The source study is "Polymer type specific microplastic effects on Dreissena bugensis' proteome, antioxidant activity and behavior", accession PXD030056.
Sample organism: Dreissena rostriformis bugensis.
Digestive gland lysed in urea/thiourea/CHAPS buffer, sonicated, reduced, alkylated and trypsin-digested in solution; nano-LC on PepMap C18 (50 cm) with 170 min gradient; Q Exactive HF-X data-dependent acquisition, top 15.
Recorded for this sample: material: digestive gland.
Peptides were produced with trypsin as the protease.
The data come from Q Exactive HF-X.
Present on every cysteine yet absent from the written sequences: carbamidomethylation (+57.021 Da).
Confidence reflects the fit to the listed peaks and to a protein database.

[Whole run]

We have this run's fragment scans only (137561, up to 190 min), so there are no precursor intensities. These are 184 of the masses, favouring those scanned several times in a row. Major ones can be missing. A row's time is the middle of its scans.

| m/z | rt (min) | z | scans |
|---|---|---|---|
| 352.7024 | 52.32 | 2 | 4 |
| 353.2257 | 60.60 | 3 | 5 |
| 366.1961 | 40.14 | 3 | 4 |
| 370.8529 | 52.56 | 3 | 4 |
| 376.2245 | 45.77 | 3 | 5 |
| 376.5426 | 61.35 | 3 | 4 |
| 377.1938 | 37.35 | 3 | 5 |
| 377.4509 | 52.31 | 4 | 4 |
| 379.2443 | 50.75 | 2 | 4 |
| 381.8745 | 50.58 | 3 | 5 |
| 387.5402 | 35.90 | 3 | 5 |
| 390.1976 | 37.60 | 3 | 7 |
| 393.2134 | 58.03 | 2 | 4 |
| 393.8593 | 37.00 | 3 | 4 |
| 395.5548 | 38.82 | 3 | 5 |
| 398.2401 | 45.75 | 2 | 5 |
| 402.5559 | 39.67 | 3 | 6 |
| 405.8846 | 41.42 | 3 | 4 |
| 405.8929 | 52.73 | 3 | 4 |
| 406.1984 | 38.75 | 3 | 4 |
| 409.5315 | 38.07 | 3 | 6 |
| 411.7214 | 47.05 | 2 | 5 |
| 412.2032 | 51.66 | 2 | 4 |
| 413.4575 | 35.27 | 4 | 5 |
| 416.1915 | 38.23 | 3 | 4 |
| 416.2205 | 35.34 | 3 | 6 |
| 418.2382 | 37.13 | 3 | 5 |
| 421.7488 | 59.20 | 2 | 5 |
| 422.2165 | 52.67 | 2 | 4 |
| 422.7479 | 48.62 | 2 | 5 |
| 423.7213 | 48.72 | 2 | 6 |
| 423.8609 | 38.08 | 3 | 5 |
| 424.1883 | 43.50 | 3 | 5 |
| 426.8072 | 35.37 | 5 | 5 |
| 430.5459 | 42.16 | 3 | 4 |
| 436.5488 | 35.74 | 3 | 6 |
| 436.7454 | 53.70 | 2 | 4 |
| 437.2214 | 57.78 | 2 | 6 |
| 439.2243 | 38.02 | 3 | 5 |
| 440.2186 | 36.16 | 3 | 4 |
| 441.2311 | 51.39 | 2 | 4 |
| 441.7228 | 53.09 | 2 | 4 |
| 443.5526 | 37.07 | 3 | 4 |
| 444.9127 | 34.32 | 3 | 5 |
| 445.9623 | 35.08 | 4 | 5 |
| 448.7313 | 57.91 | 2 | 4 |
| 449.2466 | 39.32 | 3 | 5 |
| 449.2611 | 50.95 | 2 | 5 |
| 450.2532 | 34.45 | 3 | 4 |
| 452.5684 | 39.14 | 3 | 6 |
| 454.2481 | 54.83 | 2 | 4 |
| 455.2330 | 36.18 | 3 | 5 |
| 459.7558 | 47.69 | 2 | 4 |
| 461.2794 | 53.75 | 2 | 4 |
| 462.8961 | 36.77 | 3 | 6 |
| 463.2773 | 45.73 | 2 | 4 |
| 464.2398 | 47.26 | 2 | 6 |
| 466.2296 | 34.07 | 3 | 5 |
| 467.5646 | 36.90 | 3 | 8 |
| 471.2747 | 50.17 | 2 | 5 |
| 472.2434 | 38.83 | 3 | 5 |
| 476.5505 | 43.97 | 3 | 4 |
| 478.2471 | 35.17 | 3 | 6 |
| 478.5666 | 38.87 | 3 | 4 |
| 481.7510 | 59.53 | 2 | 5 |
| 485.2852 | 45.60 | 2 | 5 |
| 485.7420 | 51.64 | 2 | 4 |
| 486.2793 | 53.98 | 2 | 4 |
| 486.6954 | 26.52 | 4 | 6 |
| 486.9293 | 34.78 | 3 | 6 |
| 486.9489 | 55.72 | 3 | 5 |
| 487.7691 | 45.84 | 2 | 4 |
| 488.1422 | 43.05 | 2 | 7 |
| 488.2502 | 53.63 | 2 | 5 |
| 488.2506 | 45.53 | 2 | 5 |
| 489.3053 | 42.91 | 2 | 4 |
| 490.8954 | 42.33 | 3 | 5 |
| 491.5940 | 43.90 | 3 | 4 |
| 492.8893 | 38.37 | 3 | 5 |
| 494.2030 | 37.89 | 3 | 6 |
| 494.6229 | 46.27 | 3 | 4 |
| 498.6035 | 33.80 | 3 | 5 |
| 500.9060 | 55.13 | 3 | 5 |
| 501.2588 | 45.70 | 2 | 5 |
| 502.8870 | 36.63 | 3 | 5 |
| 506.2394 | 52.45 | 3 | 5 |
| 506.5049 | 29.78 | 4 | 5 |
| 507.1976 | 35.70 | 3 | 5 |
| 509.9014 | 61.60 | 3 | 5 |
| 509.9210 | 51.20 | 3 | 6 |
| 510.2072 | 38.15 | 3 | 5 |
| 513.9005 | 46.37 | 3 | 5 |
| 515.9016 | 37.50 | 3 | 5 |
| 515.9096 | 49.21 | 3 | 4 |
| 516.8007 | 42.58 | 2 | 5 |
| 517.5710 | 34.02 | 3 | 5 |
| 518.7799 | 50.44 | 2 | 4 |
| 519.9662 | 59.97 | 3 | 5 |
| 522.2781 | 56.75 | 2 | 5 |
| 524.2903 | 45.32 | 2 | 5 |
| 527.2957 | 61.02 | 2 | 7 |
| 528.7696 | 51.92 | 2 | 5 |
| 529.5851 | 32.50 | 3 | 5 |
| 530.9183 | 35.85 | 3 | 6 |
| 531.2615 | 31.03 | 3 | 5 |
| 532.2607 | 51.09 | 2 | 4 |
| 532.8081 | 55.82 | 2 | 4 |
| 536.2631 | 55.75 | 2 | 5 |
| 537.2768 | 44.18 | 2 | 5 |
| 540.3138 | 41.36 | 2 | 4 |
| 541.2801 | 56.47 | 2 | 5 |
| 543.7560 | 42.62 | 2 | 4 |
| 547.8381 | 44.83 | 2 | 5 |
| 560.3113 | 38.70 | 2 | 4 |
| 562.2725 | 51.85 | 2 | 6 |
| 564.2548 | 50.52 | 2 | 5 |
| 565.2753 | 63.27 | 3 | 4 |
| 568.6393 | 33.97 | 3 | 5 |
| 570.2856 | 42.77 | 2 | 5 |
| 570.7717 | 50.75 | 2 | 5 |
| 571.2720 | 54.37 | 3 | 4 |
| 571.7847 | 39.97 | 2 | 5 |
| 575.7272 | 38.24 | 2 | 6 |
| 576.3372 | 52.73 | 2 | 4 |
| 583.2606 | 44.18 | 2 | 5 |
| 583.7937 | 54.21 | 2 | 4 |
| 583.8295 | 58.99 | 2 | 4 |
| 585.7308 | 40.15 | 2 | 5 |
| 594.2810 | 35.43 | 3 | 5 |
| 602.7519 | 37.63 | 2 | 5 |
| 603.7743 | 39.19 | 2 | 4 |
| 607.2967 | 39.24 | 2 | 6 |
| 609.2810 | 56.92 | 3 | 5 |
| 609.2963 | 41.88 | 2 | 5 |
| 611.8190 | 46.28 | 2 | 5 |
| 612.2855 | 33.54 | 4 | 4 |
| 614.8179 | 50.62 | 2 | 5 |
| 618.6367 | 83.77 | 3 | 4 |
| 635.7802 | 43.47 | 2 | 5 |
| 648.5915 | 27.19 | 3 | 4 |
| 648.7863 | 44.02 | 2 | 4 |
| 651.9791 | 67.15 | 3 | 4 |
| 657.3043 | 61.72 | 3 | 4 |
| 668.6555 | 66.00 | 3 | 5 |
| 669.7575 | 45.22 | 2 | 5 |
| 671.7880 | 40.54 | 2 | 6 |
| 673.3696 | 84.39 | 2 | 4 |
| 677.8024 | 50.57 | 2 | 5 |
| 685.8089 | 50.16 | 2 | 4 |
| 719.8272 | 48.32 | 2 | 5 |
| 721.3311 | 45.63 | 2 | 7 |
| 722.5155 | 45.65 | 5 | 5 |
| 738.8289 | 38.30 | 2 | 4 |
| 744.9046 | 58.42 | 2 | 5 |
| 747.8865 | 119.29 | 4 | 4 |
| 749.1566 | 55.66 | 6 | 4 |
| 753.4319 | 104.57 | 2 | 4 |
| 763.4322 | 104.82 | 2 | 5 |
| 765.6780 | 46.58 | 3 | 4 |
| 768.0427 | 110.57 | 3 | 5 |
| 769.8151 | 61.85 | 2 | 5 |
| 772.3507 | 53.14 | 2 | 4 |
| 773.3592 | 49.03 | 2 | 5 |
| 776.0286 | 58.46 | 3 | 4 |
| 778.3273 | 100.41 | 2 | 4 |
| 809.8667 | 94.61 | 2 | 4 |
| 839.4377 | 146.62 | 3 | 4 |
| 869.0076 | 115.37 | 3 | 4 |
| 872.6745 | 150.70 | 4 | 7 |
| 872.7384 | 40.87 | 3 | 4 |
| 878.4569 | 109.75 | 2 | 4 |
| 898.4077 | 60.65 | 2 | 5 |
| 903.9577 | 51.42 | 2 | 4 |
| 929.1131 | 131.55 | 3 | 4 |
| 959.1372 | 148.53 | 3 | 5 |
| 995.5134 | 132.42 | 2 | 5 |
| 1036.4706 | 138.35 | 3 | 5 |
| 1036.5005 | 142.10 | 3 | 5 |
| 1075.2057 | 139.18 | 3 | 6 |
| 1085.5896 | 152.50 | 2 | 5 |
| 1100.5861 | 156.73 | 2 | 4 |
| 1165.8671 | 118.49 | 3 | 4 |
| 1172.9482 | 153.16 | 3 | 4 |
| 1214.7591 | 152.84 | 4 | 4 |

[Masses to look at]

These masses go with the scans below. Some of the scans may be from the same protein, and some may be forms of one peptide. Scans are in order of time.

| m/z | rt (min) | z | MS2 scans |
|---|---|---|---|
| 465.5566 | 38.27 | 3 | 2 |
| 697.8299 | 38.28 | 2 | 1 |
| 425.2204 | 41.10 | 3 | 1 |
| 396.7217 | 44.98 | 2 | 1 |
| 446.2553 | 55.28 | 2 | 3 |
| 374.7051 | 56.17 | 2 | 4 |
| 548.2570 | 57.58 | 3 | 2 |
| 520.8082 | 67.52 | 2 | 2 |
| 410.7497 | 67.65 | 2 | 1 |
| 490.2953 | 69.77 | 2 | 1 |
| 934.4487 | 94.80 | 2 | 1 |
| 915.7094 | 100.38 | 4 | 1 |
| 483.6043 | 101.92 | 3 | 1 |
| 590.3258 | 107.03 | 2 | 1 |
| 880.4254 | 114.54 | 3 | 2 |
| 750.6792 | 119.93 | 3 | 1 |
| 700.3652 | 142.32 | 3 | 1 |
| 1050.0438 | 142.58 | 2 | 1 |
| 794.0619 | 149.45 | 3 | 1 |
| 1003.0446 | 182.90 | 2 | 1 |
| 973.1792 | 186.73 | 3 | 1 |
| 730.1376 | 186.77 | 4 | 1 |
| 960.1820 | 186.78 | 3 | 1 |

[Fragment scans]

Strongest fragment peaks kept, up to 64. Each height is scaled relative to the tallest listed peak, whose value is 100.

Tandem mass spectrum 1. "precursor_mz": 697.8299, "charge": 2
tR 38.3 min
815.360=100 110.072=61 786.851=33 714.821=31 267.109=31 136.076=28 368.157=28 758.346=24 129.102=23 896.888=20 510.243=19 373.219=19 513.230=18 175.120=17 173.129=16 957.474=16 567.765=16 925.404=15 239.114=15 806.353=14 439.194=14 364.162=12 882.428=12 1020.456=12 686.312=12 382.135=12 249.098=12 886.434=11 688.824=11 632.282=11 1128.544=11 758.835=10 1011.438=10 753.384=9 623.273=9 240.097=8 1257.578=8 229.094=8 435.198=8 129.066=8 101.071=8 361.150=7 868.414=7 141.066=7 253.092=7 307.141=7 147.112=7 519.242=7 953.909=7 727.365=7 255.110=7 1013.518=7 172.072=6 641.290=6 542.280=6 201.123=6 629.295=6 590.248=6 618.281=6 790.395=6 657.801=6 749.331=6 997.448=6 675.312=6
Peak identities: 110.07 [Imm-H] | 239.11 [a2] | 249.10 [b2-H2O] | 267.11 [b2] | 382.14 [b3] | 510.24 [b9^2] | 513.23 [y4] | 567.77 [b10^2] | 623.27 [b11-H2O^2] | 629.30 [y11^2] | 632.28 [b11^2] | 688.82 [parent-H2O^2] | 727.37 [y6] | 882.43 [b8] | 1013.52 [y9] | 1128.54 [y10] | 1257.58 [y11]
Assignment: HEDTGKTLHDEL 0.99

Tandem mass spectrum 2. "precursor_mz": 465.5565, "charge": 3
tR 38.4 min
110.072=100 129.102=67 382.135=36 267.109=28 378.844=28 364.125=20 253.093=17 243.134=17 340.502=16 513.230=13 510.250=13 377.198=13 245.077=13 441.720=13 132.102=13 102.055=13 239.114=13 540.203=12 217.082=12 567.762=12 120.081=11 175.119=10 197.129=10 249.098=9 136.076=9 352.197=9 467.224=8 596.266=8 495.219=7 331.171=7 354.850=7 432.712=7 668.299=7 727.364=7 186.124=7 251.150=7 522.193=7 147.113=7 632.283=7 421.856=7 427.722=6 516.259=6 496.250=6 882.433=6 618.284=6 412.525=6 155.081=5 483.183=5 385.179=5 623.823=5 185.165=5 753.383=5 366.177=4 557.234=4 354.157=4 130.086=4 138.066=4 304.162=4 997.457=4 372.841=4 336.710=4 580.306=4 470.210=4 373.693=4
The same neutral mass as scan 1, in a different charge state and at about the same time. Recurring here: scan 1's b2, b3, b8, b9^2, b10^2, b11^2, y4 and y6.
Peak identities: 102.06 [Imm-E] | 110.07 [Imm-H] | 132.10 [y1] | 186.12 [GK internal] | 217.08 [DT internal] | 239.11 [a2] | 243.13 [y2-H2O] | 245.08 [ED internal] | 249.10 [b2-H2O] | 251.15 [LH internal] | 253.09 [HD internal] | 267.11 [b2] | 352.20 [TLH internal] | 364.13 [b3-H2O] | 366.18 [LHD internal] | 382.14 [b3] | 385.18 [b7^2] | 432.71 [b8-H2O^2] | 441.72 [b8^2] | 467.22 [TLHD internal] | 483.18 [b4] | 495.22 [y4-H2O] | 510.25 [b9^2] | 513.23 [y4] | 522.19 [b5-H2O] | 540.20 [b5] | 567.76 [b10^2] | 632.28 [b11^2] | 668.30 [b6] | 727.36 [y6] | 882.43 [b8]
Assignment: HEDTGKTLHDEL 0.99

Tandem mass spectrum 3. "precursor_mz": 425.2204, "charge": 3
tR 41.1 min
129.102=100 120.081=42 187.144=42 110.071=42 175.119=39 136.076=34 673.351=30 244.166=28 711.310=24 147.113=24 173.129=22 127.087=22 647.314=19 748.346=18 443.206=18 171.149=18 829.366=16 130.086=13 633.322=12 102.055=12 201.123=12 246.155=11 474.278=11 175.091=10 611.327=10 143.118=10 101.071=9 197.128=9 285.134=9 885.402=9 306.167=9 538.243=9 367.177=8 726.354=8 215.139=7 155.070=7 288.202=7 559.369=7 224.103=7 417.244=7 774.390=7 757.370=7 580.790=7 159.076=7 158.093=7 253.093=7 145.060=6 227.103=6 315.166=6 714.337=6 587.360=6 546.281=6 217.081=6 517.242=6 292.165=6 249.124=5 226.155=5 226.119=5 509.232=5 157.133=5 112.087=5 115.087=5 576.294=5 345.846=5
Peak identities: 102.06 [Imm-E] | 110.07 [Imm-H] | 112.09 [Imm-R-NH3] | 120.08 [Imm-F] | 158.09 [y1-NH3] | 175.12 [y1] | 417.24 [y3] | 443.21 [y7^2] | 546.28 [y4] | 580.79 [y9^2] | 633.32 [y5] | 748.35 [y6] | 885.40 [y7]
Assignment: IKFHDSEIER 0.95

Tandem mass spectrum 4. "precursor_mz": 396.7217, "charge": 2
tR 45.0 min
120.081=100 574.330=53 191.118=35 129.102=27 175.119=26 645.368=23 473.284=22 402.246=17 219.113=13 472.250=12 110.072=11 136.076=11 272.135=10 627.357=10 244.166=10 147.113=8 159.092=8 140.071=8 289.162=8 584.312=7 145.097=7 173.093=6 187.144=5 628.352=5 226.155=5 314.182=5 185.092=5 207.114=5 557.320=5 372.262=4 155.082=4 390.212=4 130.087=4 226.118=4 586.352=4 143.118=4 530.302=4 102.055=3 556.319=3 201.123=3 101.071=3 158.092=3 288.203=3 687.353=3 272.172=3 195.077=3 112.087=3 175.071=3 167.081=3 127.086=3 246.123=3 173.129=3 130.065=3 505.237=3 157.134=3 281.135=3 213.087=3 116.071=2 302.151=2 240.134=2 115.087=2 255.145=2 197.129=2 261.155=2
Peak identities: 112.09 [Imm-R-NH3] | 120.08 [Imm-F] | 145.10 [AT-CO internal] | 155.08 [AT-H2O internal] | 158.09 [y1-NH3] | 173.09 [AT internal] | 175.12 [y1] | 191.12 [a2] | 219.11 [b2] | 272.14 [y2-NH3] | 289.16 [y2] | 302.15 [b3-H2O] | 314.18 [y6-H2O^2] | 402.25 [y3] | 473.28 [y4] | 556.32 [y5-H2O] | 574.33 [y5] | 627.36 [y6-H2O] | 645.37 [y6]
Assignment: FATAINR 0.99

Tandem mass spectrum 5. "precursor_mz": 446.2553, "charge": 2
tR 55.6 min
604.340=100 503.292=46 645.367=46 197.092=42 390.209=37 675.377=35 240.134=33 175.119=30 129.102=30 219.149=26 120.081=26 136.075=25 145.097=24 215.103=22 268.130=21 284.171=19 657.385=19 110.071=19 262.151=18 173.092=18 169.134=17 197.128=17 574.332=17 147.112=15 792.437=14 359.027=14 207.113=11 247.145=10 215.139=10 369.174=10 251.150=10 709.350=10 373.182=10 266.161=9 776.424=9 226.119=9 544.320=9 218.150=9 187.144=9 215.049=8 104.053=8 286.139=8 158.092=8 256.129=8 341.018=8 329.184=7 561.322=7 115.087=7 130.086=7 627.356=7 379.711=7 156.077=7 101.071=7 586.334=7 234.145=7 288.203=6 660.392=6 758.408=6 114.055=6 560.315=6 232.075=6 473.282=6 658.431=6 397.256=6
Relative to scan 4, the neutral mass is about 99.07 Da heavier. The peaks in common include that scan's y1, y4, y5 and y6.
Peak identities: 120.08 [Imm-F] | 158.09 [y1-NH3] | 175.12 [y1] | 219.15 [a2] | 247.15 [b2] | 473.28 [y4] | 574.33 [y5] | 627.36 [y6-H2O] | 645.37 [y6] | 792.44 [y7]
Assignment: VFATAINR 0.90

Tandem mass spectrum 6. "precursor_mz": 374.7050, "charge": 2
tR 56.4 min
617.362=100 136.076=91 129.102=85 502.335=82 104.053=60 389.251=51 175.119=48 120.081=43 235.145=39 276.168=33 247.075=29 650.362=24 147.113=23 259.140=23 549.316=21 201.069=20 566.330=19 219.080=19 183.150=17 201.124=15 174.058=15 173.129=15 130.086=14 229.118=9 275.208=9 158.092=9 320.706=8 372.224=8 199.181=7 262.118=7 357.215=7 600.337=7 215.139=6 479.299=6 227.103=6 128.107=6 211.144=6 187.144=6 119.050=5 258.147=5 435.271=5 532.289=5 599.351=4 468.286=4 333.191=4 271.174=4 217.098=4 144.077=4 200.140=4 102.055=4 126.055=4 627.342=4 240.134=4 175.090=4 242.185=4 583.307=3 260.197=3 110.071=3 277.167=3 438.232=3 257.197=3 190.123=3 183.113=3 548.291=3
Peak identities: none made
Assignment: unknown

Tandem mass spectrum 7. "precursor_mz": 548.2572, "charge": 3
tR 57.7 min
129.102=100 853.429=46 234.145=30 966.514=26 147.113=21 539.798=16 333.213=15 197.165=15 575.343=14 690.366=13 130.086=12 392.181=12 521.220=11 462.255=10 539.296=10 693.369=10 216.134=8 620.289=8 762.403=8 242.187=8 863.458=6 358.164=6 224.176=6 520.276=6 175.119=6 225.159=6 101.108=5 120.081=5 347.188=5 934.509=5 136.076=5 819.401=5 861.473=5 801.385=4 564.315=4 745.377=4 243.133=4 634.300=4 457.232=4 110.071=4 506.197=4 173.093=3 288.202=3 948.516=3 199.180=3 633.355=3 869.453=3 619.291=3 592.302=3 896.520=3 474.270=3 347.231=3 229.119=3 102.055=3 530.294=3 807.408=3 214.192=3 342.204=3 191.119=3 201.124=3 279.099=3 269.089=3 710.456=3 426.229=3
Peak identities: none made
Assignment: unidentified
Several fragments fit a peptide of similar m/z: KLYDIEVSK (2+, m/z 547.81): 147.11 [y1] | 234.15 [y2] | 242.19 [b2] | 333.21 [y3] | 462.26 [y4] | 520.28 [b4] | 575.34 [y5] | 690.37 [y6] | 762.40 [b6] | 853.43 [y7] | 861.47 [b7] | 966.51 [y8]

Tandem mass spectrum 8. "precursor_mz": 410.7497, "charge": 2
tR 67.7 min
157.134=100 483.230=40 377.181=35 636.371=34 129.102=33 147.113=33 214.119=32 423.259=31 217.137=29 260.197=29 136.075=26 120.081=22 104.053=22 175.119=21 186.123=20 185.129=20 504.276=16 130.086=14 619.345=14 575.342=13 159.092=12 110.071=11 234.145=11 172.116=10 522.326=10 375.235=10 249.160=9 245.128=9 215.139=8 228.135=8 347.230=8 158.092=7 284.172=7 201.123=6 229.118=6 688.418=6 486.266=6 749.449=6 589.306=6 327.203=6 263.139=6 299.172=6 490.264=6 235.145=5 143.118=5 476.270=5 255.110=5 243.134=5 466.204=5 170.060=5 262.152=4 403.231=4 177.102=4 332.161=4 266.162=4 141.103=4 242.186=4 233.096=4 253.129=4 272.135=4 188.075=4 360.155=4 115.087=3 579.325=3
Peak identities: 129.10 [y1-H2O] | 130.09 [y1-NH3] | 136.08 [Imm-Y] | 147.11 [y1] | 157.13 [a2] | 185.13 [b2] | 242.19 [y2-H2O] | 260.20 [y2] | 299.17 [b3] | 327.20 [LNV internal] | 375.24 [y6^2] | 377.18 [NVY internal] | 423.26 [y3] | 490.26 [LNVY internal] | 522.33 [y4] | 619.35 [y5-NH3] | 636.37 [y5] | 749.45 [y6]
Assignment: ALNVYLK 0.99

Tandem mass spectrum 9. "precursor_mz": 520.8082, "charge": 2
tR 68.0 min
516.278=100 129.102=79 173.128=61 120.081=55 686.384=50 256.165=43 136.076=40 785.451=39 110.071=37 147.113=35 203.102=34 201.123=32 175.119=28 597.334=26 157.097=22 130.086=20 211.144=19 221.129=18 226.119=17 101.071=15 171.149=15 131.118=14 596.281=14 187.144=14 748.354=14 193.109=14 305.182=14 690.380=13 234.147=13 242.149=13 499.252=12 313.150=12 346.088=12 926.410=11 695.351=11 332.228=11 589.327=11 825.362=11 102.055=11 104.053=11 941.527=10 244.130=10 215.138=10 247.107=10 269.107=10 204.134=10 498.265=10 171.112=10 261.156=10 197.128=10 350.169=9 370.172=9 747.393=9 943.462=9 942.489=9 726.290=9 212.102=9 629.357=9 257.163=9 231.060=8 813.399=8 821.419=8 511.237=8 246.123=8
Peak identities: 129.10 [a2] | 130.09 [y1-NH3] | 147.11 [y1] | 157.10 [b2] | 204.13 [y2] | 256.17 [b3] | 305.18 [y3] | 313.15 [PNT internal] | 370.17 [PNTG internal] | 498.27 [y5-H2O] | 499.25 [y5-NH3] | 516.28 [y5] | 629.36 [y6] | 686.38 [y7] | 785.45 [y8]
Assignment: VGVVGLPNTGK 0.99

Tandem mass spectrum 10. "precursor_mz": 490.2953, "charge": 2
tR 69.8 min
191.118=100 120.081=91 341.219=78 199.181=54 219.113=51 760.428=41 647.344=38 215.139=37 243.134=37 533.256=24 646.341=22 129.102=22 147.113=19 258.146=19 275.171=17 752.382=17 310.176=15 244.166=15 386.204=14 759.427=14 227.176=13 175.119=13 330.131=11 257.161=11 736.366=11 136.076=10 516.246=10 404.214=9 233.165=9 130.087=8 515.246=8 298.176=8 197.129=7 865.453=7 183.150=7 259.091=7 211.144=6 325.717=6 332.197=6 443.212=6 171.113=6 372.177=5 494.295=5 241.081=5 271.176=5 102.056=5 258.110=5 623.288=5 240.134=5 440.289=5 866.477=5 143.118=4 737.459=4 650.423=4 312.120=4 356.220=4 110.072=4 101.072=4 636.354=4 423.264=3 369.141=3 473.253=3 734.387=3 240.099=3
Peak identities: 102.06 [Imm-E] | 129.10 [y1-H2O] | 130.09 [y1-NH3] | 147.11 [y1] | 215.14 [a2] | 243.13 [b2] | 244.17 [y2] | 298.18 [SPL internal] | 325.72 [y6^2] | 341.22 [y3] | 423.26 [y4-NH3] | 440.29 [y4] | 650.42 [y6] | 737.46 [y7]
Assignment: LESPLVPPK 0.99

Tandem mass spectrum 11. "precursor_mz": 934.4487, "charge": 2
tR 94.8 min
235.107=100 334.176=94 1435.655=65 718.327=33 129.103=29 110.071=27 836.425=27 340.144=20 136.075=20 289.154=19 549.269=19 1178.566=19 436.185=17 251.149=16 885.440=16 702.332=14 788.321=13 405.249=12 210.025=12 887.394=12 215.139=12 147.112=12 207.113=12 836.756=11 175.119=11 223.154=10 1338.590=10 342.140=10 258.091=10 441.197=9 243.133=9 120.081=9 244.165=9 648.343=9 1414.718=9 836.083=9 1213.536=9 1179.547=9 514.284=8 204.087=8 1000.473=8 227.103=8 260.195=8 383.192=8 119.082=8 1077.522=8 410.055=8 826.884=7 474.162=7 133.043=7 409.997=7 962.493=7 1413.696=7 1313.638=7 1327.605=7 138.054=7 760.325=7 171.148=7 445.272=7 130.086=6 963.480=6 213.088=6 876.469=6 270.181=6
Peak identities: 129.10 [y1-H2O] | 130.09 [y1-NH3] | 133.04 [Imm-C(cam)] | 136.08 [Imm-Y] | 147.11 [y1] | 207.11 [a2] | 235.11 [b2] | 258.09 [PC internal] | 270.18 [AVV internal] | 334.18 [b3] | 436.19 [y3] | 474.16 [PCTD internal] | 549.27 [y4] | 648.34 [y5] | 718.33 [y12^2] | 962.49 [y8] | 1077.52 [y9] | 1178.57 [y10] | 1338.59 [y11] | 1414.72 [b13-H2O] | 1435.66 [y12]
Assignment: YAVVPCTDSNLVICEK 0.99

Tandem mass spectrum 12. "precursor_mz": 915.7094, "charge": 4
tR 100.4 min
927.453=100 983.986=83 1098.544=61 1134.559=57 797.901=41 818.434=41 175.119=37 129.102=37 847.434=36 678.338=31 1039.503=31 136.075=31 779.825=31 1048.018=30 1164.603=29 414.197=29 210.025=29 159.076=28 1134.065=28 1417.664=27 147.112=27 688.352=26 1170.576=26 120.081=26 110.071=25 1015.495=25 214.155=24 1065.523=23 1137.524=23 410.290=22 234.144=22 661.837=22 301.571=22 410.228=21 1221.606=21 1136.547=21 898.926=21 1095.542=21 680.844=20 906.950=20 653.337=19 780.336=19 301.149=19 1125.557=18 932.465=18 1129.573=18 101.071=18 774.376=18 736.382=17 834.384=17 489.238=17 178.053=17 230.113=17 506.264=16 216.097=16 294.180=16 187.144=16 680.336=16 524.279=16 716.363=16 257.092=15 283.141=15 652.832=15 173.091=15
Peak identities: 101.07 [Imm-Q] | 110.07 [Imm-H] | 129.10 [y1-H2O] | 136.08 [Imm-Y] | 147.11 [y1] | 159.08 [GT internal] | 173.09 [y3-NH3^2] | 216.10 [SQ internal] | 230.11 [TQ internal] | 234.14 [y2] | 283.14 [ATQ-H2O internal] | 301.15 [ATQ internal] | 489.24 [y5-NH3] | 506.26 [y5] | 652.83 [b15-H2O^2] | 653.34 [b15-H2O^2 iso1] | 661.84 [b15^2] | 678.34 [y7] | 680.84 [y13^2] | 688.35 [b16-H2O^2] | 716.36 [y14^2] | 797.90 [y15^2] | 847.43 [b19^2] | 927.45 [y17^2] | 983.99 [b21^2] | 1039.50 [y19-NH3^2] | 1048.02 [y19^2] | 1065.52 [b12] | 1098.54 [y20^2] | 1125.56 [y21-NH3^2] | 1129.57 [y34^3] | 1134.07 [y21^2] | 1134.56 [y21^2 iso1] | 1164.60 [b13] | 1170.58 [b25-NH3^2] | 1221.61 [b14]
Assignment: GDTVLIHAGGSGVGTAATQLCVYAGCRPIVTAGSQSK 0.98

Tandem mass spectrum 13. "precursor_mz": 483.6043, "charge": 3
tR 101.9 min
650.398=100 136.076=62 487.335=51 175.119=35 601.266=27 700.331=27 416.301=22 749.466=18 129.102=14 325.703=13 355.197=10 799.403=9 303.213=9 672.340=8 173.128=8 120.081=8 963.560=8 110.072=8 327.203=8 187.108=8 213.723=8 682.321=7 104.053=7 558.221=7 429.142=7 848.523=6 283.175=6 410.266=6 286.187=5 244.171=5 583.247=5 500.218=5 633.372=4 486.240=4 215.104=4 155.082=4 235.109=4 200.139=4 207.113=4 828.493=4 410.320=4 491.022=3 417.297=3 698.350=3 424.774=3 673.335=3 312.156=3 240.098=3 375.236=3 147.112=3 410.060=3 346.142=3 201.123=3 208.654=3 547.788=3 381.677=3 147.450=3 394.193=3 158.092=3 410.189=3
Peak identities: none made
Assignment: unassigned

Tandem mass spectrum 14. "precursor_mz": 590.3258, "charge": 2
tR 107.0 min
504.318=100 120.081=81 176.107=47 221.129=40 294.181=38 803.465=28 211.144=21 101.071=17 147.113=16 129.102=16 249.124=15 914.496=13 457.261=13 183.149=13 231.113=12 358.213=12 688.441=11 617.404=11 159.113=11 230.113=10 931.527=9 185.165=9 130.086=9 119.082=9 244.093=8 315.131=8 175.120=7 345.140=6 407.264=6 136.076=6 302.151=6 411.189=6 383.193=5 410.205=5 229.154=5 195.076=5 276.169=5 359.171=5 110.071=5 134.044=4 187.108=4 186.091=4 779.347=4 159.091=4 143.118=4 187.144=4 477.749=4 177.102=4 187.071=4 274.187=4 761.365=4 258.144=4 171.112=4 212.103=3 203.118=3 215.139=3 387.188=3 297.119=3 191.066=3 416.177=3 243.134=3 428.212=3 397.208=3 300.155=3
Peak identities: 101.07 [Imm-Q] | 120.08 [Imm-F] | 129.10 [y1-H2O] | 130.09 [y1-NH3] | 147.11 [y1] | 183.15 [LP-CO internal] | 187.07 [DA internal] | 211.14 [LP internal] | 212.10 [TQ-H2O internal] | 221.13 [a2] | 230.11 [TQ internal] | 231.11 [b2-H2O] | 244.09 [QD internal] | 249.12 [b2] | 276.17 [y2-H2O] | 294.18 [y2] | 300.16 [DAL internal] | 315.13 [QDA internal] | 345.14 [TQD internal] | 358.21 [PLF internal] | 359.17 [b3-H2O] | 397.21 [DALP internal] | 407.26 [y3] | 416.18 [TQDA internal] | 428.21 [QDAL internal] | 457.26 [y8-H2O^2] | 504.32 [y4] | 617.40 [y5] | 688.44 [y6] | 803.47 [y7] | 914.50 [y8-NH3] | 931.53 [y8]
Assignment: FTQDALPLFK 0.99

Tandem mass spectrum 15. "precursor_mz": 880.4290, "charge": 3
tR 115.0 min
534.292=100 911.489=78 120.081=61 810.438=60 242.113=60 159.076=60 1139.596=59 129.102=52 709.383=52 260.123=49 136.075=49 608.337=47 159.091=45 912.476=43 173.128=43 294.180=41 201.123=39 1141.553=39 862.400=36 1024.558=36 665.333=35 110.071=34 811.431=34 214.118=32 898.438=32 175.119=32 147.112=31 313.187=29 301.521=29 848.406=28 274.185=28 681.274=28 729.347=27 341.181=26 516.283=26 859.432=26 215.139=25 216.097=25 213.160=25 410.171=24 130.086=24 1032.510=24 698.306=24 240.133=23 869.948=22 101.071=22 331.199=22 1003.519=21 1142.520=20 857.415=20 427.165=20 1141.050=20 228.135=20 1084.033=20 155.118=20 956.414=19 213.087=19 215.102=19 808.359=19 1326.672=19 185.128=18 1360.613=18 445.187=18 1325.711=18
Peak identities: 101.07 [Imm-Q] | 110.07 [Imm-H] | 120.08 [Imm-F] | 129.10 [y1-H2O] | 130.09 [y1-NH3] | 147.11 [y1] | 159.08 [b2] | 159.09 [Imm-W] | 173.13 [TV-CO internal] | 201.12 [TV internal] | 215.10 [VD internal] | 215.14 [LT internal] | 216.10 [TGG internal] | 242.11 [b3-H2O] | 260.12 [b3] | 294.18 [y2] | 341.18 [b4-H2O] | 534.29 [y5-NH3] | 608.34 [y6] | 698.31 [b7-H2O] | 709.38 [y7] | 808.36 [b14^2] | 810.44 [y8] | 911.49 [y9] | 1024.56 [y10] | 1139.60 [y11] | 1141.05 [y20^2] | 1141.55 [y20^2 iso1]
Assignment: TGTVDNQWH[Oxidation]FQAVDLTTTGGTVFK 0.20; or TGTVDNQW[Oxidation]HFQAVDLTTTGGTVFK 0.15

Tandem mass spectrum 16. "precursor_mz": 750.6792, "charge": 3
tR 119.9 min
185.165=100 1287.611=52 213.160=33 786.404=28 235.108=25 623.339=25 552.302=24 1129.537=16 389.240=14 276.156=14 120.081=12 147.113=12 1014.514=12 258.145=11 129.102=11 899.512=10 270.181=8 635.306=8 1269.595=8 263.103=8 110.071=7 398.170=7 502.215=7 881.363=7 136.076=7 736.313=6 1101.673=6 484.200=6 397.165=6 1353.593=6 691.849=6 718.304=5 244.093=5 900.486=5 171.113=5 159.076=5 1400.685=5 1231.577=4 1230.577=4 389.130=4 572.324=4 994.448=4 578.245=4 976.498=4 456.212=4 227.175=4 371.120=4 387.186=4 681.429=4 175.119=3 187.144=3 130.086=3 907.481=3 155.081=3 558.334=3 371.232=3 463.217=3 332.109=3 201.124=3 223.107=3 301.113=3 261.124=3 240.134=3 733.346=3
Peak identities: 120.08 [Imm-F] | 129.10 [y1-H2O] | 130.09 [y1-NH3] | 136.08 [Imm-Y] | 147.11 [y1] | 235.11 [a2] | 263.10 [b2] | 558.33 [y5] | 907.48 [y8] | 994.45 [y18^2] | 1353.59 [y12]
Assignment: DFAGPYFVSEDDMAFGRPTK 0.90
Further peaks fit a co-eluting peptide: VLGTDDLYAYIEK (2+, m/z 750.39): 213.16 [b2] | 270.18 [b3] | 276.16 [y2] | 389.24 [y3] | 552.30 [y4] | 623.34 [y5] | 786.40 [y6] | 1014.51 [y8] | 1129.54 [y9] | 1287.61 [y11] | 1400.69 [y12]

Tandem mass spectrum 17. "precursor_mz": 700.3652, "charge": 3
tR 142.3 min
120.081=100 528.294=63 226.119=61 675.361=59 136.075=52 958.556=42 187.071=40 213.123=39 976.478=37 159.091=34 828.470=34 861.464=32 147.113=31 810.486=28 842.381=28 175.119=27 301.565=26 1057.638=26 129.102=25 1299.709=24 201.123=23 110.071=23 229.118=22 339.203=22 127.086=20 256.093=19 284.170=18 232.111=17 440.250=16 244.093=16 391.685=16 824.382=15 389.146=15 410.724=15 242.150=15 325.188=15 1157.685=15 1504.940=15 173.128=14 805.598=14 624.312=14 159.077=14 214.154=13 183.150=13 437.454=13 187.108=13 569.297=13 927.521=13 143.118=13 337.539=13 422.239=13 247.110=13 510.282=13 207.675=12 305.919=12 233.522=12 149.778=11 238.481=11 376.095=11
Peak identities: 110.07 [Imm-H] | 120.08 [Imm-F] | 129.10 [y1-H2O] | 147.11 [y1] | 159.08 [a2] | 187.07 [b2] | 256.09 [b3-H2O] | 284.17 [y2] | 339.20 [PQL internal] | 440.25 [PQLT internal] | 510.28 [y4-H2O] | 528.29 [y4] | 675.36 [y5] | 861.46 [y7] | 976.48 [y8] | 1299.71 [y11]
Assignment: ADSSPQLTPIIDSVFPFHK 0.90

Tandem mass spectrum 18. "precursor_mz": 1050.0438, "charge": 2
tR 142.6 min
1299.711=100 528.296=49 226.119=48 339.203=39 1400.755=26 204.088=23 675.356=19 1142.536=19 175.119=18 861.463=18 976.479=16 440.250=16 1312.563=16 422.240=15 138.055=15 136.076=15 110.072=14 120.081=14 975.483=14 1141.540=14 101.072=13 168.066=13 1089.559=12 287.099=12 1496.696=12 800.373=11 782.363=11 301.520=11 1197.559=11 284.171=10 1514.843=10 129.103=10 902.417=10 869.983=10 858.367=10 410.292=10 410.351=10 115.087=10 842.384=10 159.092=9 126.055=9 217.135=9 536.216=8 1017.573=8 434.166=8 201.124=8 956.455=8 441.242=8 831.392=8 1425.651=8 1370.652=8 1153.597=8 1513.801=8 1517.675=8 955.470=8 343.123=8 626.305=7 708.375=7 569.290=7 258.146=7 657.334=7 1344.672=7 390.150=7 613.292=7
Same neutral mass as scan 17, at another charge and at about the same time. The peaks in common include scan 17's y2, y4, y5, y7, y8 and y11.
Peak identities: 101.07 [Imm-Q] | 110.07 [Imm-H] | 120.08 [Imm-F] | 129.10 [y1-H2O] | 284.17 [y2] | 339.20 [PQL internal] | 343.12 [b4-H2O] | 440.25 [PQLT internal] | 528.30 [y4] | 675.36 [y5] | 782.36 [b8-H2O] | 800.37 [b8] | 861.46 [y7] | 869.98 [y15^2] | 976.48 [y8] | 1089.56 [y9] | 1299.71 [y11] | 1400.76 [y12]
Assignment: ADSSPQLTPIIDSVFPFHK 0.99

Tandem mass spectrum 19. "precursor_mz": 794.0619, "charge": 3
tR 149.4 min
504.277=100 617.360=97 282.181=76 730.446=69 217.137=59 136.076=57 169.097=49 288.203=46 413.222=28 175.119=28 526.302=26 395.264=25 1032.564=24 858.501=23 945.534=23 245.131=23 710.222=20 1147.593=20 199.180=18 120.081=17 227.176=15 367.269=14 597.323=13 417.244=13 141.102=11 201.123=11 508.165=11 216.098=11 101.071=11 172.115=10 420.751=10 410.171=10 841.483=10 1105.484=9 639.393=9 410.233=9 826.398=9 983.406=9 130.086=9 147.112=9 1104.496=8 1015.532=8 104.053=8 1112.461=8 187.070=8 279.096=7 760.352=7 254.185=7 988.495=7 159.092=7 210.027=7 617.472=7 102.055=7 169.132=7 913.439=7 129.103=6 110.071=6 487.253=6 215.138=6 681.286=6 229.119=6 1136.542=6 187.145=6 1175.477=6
Peak identities: none made
Assignment: no confident match

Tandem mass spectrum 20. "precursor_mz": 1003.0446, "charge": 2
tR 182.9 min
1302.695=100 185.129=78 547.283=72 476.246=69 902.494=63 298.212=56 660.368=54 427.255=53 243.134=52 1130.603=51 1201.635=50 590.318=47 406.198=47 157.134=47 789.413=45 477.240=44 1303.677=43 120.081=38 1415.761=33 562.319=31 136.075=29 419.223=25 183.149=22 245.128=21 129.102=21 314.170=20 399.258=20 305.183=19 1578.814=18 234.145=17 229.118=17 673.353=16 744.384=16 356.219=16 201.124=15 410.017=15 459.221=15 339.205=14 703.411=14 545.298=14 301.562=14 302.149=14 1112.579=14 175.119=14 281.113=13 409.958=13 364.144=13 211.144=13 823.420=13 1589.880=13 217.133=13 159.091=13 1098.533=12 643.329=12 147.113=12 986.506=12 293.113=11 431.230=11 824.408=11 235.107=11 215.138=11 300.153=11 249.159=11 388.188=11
Peak identities: 129.10 [y1-H2O] | 136.08 [Imm-Y] | 147.11 [y1] | 157.13 [a2] | 185.13 [b2] | 201.12 [EV-CO internal] | 215.14 [LT internal] | 229.12 [EV internal] | 234.15 [y2] | 243.13 [LE internal] | 293.11 [EY internal] | 298.21 [b3] | 300.15 [AEV internal] | 305.18 [y3] | 314.17 [ELA internal] | 356.22 [ILE internal] | 388.19 [LEY-H2O internal] | 399.26 [a4] | 406.20 [LEY internal] | 419.22 [y4] | 427.26 [b4] | 459.22 [y5-NH3] | 476.25 [y5] | 547.28 [y6] | 562.32 [a5] | 590.32 [b5] | 660.37 [y7] | 703.41 [b6] | 789.41 [y8] | 902.49 [y9] | 1130.60 [y11] | 1201.64 [y12] | 1302.70 [y13] | 1415.76 [y14]
Assignment: AILEYLTAEVLELAGNASK 0.99

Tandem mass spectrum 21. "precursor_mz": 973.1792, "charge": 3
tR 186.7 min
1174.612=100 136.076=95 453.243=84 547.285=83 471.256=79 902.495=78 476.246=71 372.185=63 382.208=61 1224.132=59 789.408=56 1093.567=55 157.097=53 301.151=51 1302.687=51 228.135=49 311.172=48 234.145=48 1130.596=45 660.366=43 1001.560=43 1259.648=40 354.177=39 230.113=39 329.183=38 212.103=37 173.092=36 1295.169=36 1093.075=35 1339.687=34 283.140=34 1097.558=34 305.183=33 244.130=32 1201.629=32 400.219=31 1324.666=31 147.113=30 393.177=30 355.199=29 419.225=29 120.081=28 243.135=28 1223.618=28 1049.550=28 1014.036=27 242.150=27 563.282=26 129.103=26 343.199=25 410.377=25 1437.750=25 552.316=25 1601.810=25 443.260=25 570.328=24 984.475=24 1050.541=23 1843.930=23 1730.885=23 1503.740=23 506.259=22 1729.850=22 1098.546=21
Relative to scan 20, the neutral mass is about 912.44 Da heavier. Shared peaks include that scan's y5, y6, y7, y8, y9, y11, y12 and y13. Shifted by that mass: that scan's b4 to 1339.69 (b14 here).
Peak identities: 129.10 [a2] | 136.08 [Imm-Y] | 147.11 [y1] | 157.10 [b2] | 173.09 [AT internal] | 228.14 [b3] | 230.11 [y5-NH3^2] | 234.15 [y2] | 242.15 [AAV internal] | 243.14 [LE internal] | 244.13 [ATA internal] | 301.15 [GATA internal] | 305.18 [y3] | 311.17 [b4-H2O] | 329.18 [b4] | 343.20 [TAAV internal] | 382.21 [b5-H2O] | 393.18 [YSAA internal] | 400.22 [b5] | 419.23 [y4] | 443.26 [a6] | 453.24 [b6-H2O] | 471.26 [b6] | 476.25 [y5] | 547.29 [y6] | 552.32 [b7-H2O] | 570.33 [b7] | 660.37 [y7] | 789.41 [y8] | 902.50 [y9] | 1001.56 [y10] | 1014.04 [y19^2] | 1049.55 [y20^2] | 1093.08 [y21^2] | 1130.60 [y11] | 1174.61 [y22^2] | 1201.63 [y12] | 1224.13 [y23^2] | 1259.65 [y24^2] | 1295.17 [y25^2] | 1302.69 [y13] | 1339.69 [b14] | 1729.85 [y16]
Assignment: VGATAAVYSAAILEYLTAEVLELAGNASK with a sodium ion in place of a proton (+21.982 Da); the site is not settled 0.90

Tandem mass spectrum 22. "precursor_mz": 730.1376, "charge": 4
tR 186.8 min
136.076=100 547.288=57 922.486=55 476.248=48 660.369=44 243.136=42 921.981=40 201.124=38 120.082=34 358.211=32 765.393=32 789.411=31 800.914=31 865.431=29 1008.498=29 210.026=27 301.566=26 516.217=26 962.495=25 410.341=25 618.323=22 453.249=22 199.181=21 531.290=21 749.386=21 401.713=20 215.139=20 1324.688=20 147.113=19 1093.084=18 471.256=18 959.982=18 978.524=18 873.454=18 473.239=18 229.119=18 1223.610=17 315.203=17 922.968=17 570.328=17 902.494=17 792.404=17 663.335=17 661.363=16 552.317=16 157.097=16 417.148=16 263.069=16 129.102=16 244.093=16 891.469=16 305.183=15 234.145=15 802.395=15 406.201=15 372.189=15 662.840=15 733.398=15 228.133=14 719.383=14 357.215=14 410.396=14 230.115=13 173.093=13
Same neutral mass as scan 21, in a different charge state and at about the same time. A modification may sit on another residue here, which would move the fragments between the two sites. Shared peaks include that scan's y2, y3, y5, y6, y7, y8, y9 and y21^2.
Peak identities: 129.10 [a2] | 136.08 [Imm-Y] | 147.11 [y1] | 157.10 [b2] | 173.09 [AT internal] | 215.14 [LT internal] | 228.13 [b3] | 230.12 [y5-NH3^2] | 234.15 [y2] | 243.14 [LE internal] | 305.18 [y3] | 406.20 [LEY internal] | 453.25 [b6-H2O] | 471.26 [b6] | 476.25 [y5] | 547.29 [y6] | 552.32 [b7-H2O] | 570.33 [b7] | 660.37 [y7] | 662.84 [y13^2] | 719.38 [y14^2] | 733.40 [b8] | 789.41 [y8] | 792.40 [y15-NH3^2] | 800.91 [y15^2] | 865.43 [y16^2] | 873.45 [b10-H2O] | 891.47 [b10] | 902.49 [y9] | 921.98 [y17^2] | 922.49 [y17^2 iso1] | 962.50 [b11] | 978.52 [y18^2] | 1093.08 [y21^2] | 1223.61 [y12] | 1324.69 [y13]
Assignment: VGATAAVYSAAILEYLTAEVLELAGNASK plus a sodium ion in place of a proton (+21.982 Da), site not determined 0.90

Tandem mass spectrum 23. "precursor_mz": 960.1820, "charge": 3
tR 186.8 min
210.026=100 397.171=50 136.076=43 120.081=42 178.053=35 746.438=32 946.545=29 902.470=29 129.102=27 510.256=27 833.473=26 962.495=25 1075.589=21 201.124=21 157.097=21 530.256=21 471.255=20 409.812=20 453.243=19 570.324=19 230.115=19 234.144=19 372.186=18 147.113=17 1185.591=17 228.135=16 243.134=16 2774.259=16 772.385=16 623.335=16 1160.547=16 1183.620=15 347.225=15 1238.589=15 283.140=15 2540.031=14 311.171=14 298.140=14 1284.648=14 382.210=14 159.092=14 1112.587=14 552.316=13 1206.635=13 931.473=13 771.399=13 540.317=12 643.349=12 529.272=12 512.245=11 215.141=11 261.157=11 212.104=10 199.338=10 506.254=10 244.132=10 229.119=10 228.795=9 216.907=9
Peak identities: 129.10 [a2] | 136.08 [Imm-Y] | 147.11 [y1] | 157.10 [b2] | 228.14 [b3] | 230.12 [y5^2] | 234.14 [y2] | 244.13 [ATA internal] | 311.17 [b4-H2O] | 382.21 [b5-H2O] | 453.24 [b6-H2O] | 471.26 [b6] | 512.25 [y6-H2O] | 530.26 [y6] | 552.32 [b7-H2O] | 570.32 [b7] | 643.35 [y7] | 772.39 [y8] | 902.47 [y17^2] | 962.50 [b11] | 1075.59 [b12]
Assignment: VGATAAVYSAAILEYLTAEVLELAGN[Ammonia-loss]ASK 0.35

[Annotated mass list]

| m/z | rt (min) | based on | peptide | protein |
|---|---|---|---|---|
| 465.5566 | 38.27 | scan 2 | HEDTGKTLHDEL | Enoyl reductase (ER) domain-containing protein (A0A9D4CS32) |
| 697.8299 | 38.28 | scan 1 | HEDTGKTLHDEL | Enoyl reductase (ER) domain-containing protein (A0A9D4CS32) |
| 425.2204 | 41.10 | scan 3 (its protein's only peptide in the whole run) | IKFHDSEIER | Exocyst complex component (A0A9D4IY01) (rests on one peptide) |
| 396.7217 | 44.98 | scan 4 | FATAINR | Enoyl reductase (ER) domain-containing protein (A0A9D4CS32) |
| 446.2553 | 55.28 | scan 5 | VFATAINR | Enoyl reductase (ER) domain-containing protein (A0A9D4CS32) |
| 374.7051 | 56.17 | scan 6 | unknown | - |
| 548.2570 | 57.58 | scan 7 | unknown | - |
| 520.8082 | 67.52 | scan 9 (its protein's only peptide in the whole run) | VGVVGLPNTGK | CP-type G domain-containing protein (A0A9D4JYP4) (rests on one peptide) |
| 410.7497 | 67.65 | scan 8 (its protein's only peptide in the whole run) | ALNVYLK | Uncharacterized protein (A0A9D4N106) (rests on one peptide) |
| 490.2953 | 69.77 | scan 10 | LESPLVPPK | MAM domain-containing protein (A0A9D4N124) |
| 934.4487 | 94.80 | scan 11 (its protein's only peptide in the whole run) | YAVVPCTDSNLVICEK | C-type lectin domain-containing protein (A0A9D4HQZ8) (rests on one peptide) |
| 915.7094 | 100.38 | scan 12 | GDTVLIHAGGSGVGTAATQLCVYAGCRPIVTAGSQSK | Enoyl reductase (ER) domain-containing protein (A0A9D4CS32) |
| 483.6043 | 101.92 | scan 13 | unknown | - |
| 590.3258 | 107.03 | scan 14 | FTQDALPLFK | Enoyl reductase (ER) domain-containing protein (A0A9D4CS32) |
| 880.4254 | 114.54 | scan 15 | TGTVDNQWH[Oxidation]FQAVDLTTTGGTVFK (only a guess) | MAM domain-containing protein (A0A9D4N124), if the peptide is right |
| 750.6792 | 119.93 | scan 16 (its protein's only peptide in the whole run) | DFAGPYFVSEDDMAFGRPTK | Transmembrane protein 222 (A0A9D4GUL3) (rests on one peptide) |
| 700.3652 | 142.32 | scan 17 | ADSSPQLTPIIDSVFPFHK | Enoyl reductase (ER) domain-containing protein (A0A9D4CS32) |
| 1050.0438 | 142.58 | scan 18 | ADSSPQLTPIIDSVFPFHK | Enoyl reductase (ER) domain-containing protein (A0A9D4CS32) |
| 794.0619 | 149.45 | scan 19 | unknown | - |
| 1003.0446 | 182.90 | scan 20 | AILEYLTAEVLELAGNASK | Histone H2A (A0A9D4LUP1) |
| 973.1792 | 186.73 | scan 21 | VGATAAVYSAAILEYLTAEVLELAGNASK and a sodium ion in place of a proton (+21.982 Da), position not fixed by the fragments | Histone H2A (A0A9D4LUP1) |
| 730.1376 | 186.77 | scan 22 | VGATAAVYSAAILEYLTAEVLELAGNASK and a sodium ion in place of a proton (+21.982 Da), position not fixed by the fragments | Histone H2A (A0A9D4LUP1) |
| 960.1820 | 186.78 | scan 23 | VGATAAVYSAAILEYLTAEVLELAGN[Ammonia-loss]ASK (only a guess) | Histone H2A (A0A9D4LUP1), if the peptide is right |

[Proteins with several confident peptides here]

- Scans 1, 2, 4, 5, 12, 14, 17 and 18: 6 peptides of Enoyl reductase (ER) domain-containing protein (DPMN_055697, A0A9D4CS32, Dreissena polymorpha). These scans cover residues 39-46, 146-182, 286-314 and 337-348 of its 348 residues.
- Scans 20, 21 and 22: 2 peptides of Histone H2A (DPMN_027153, A0A9D4LUP1, Dreissena polymorpha). These scans cover residues 47-75 of its 127 residues. Scan 23 may belong here too.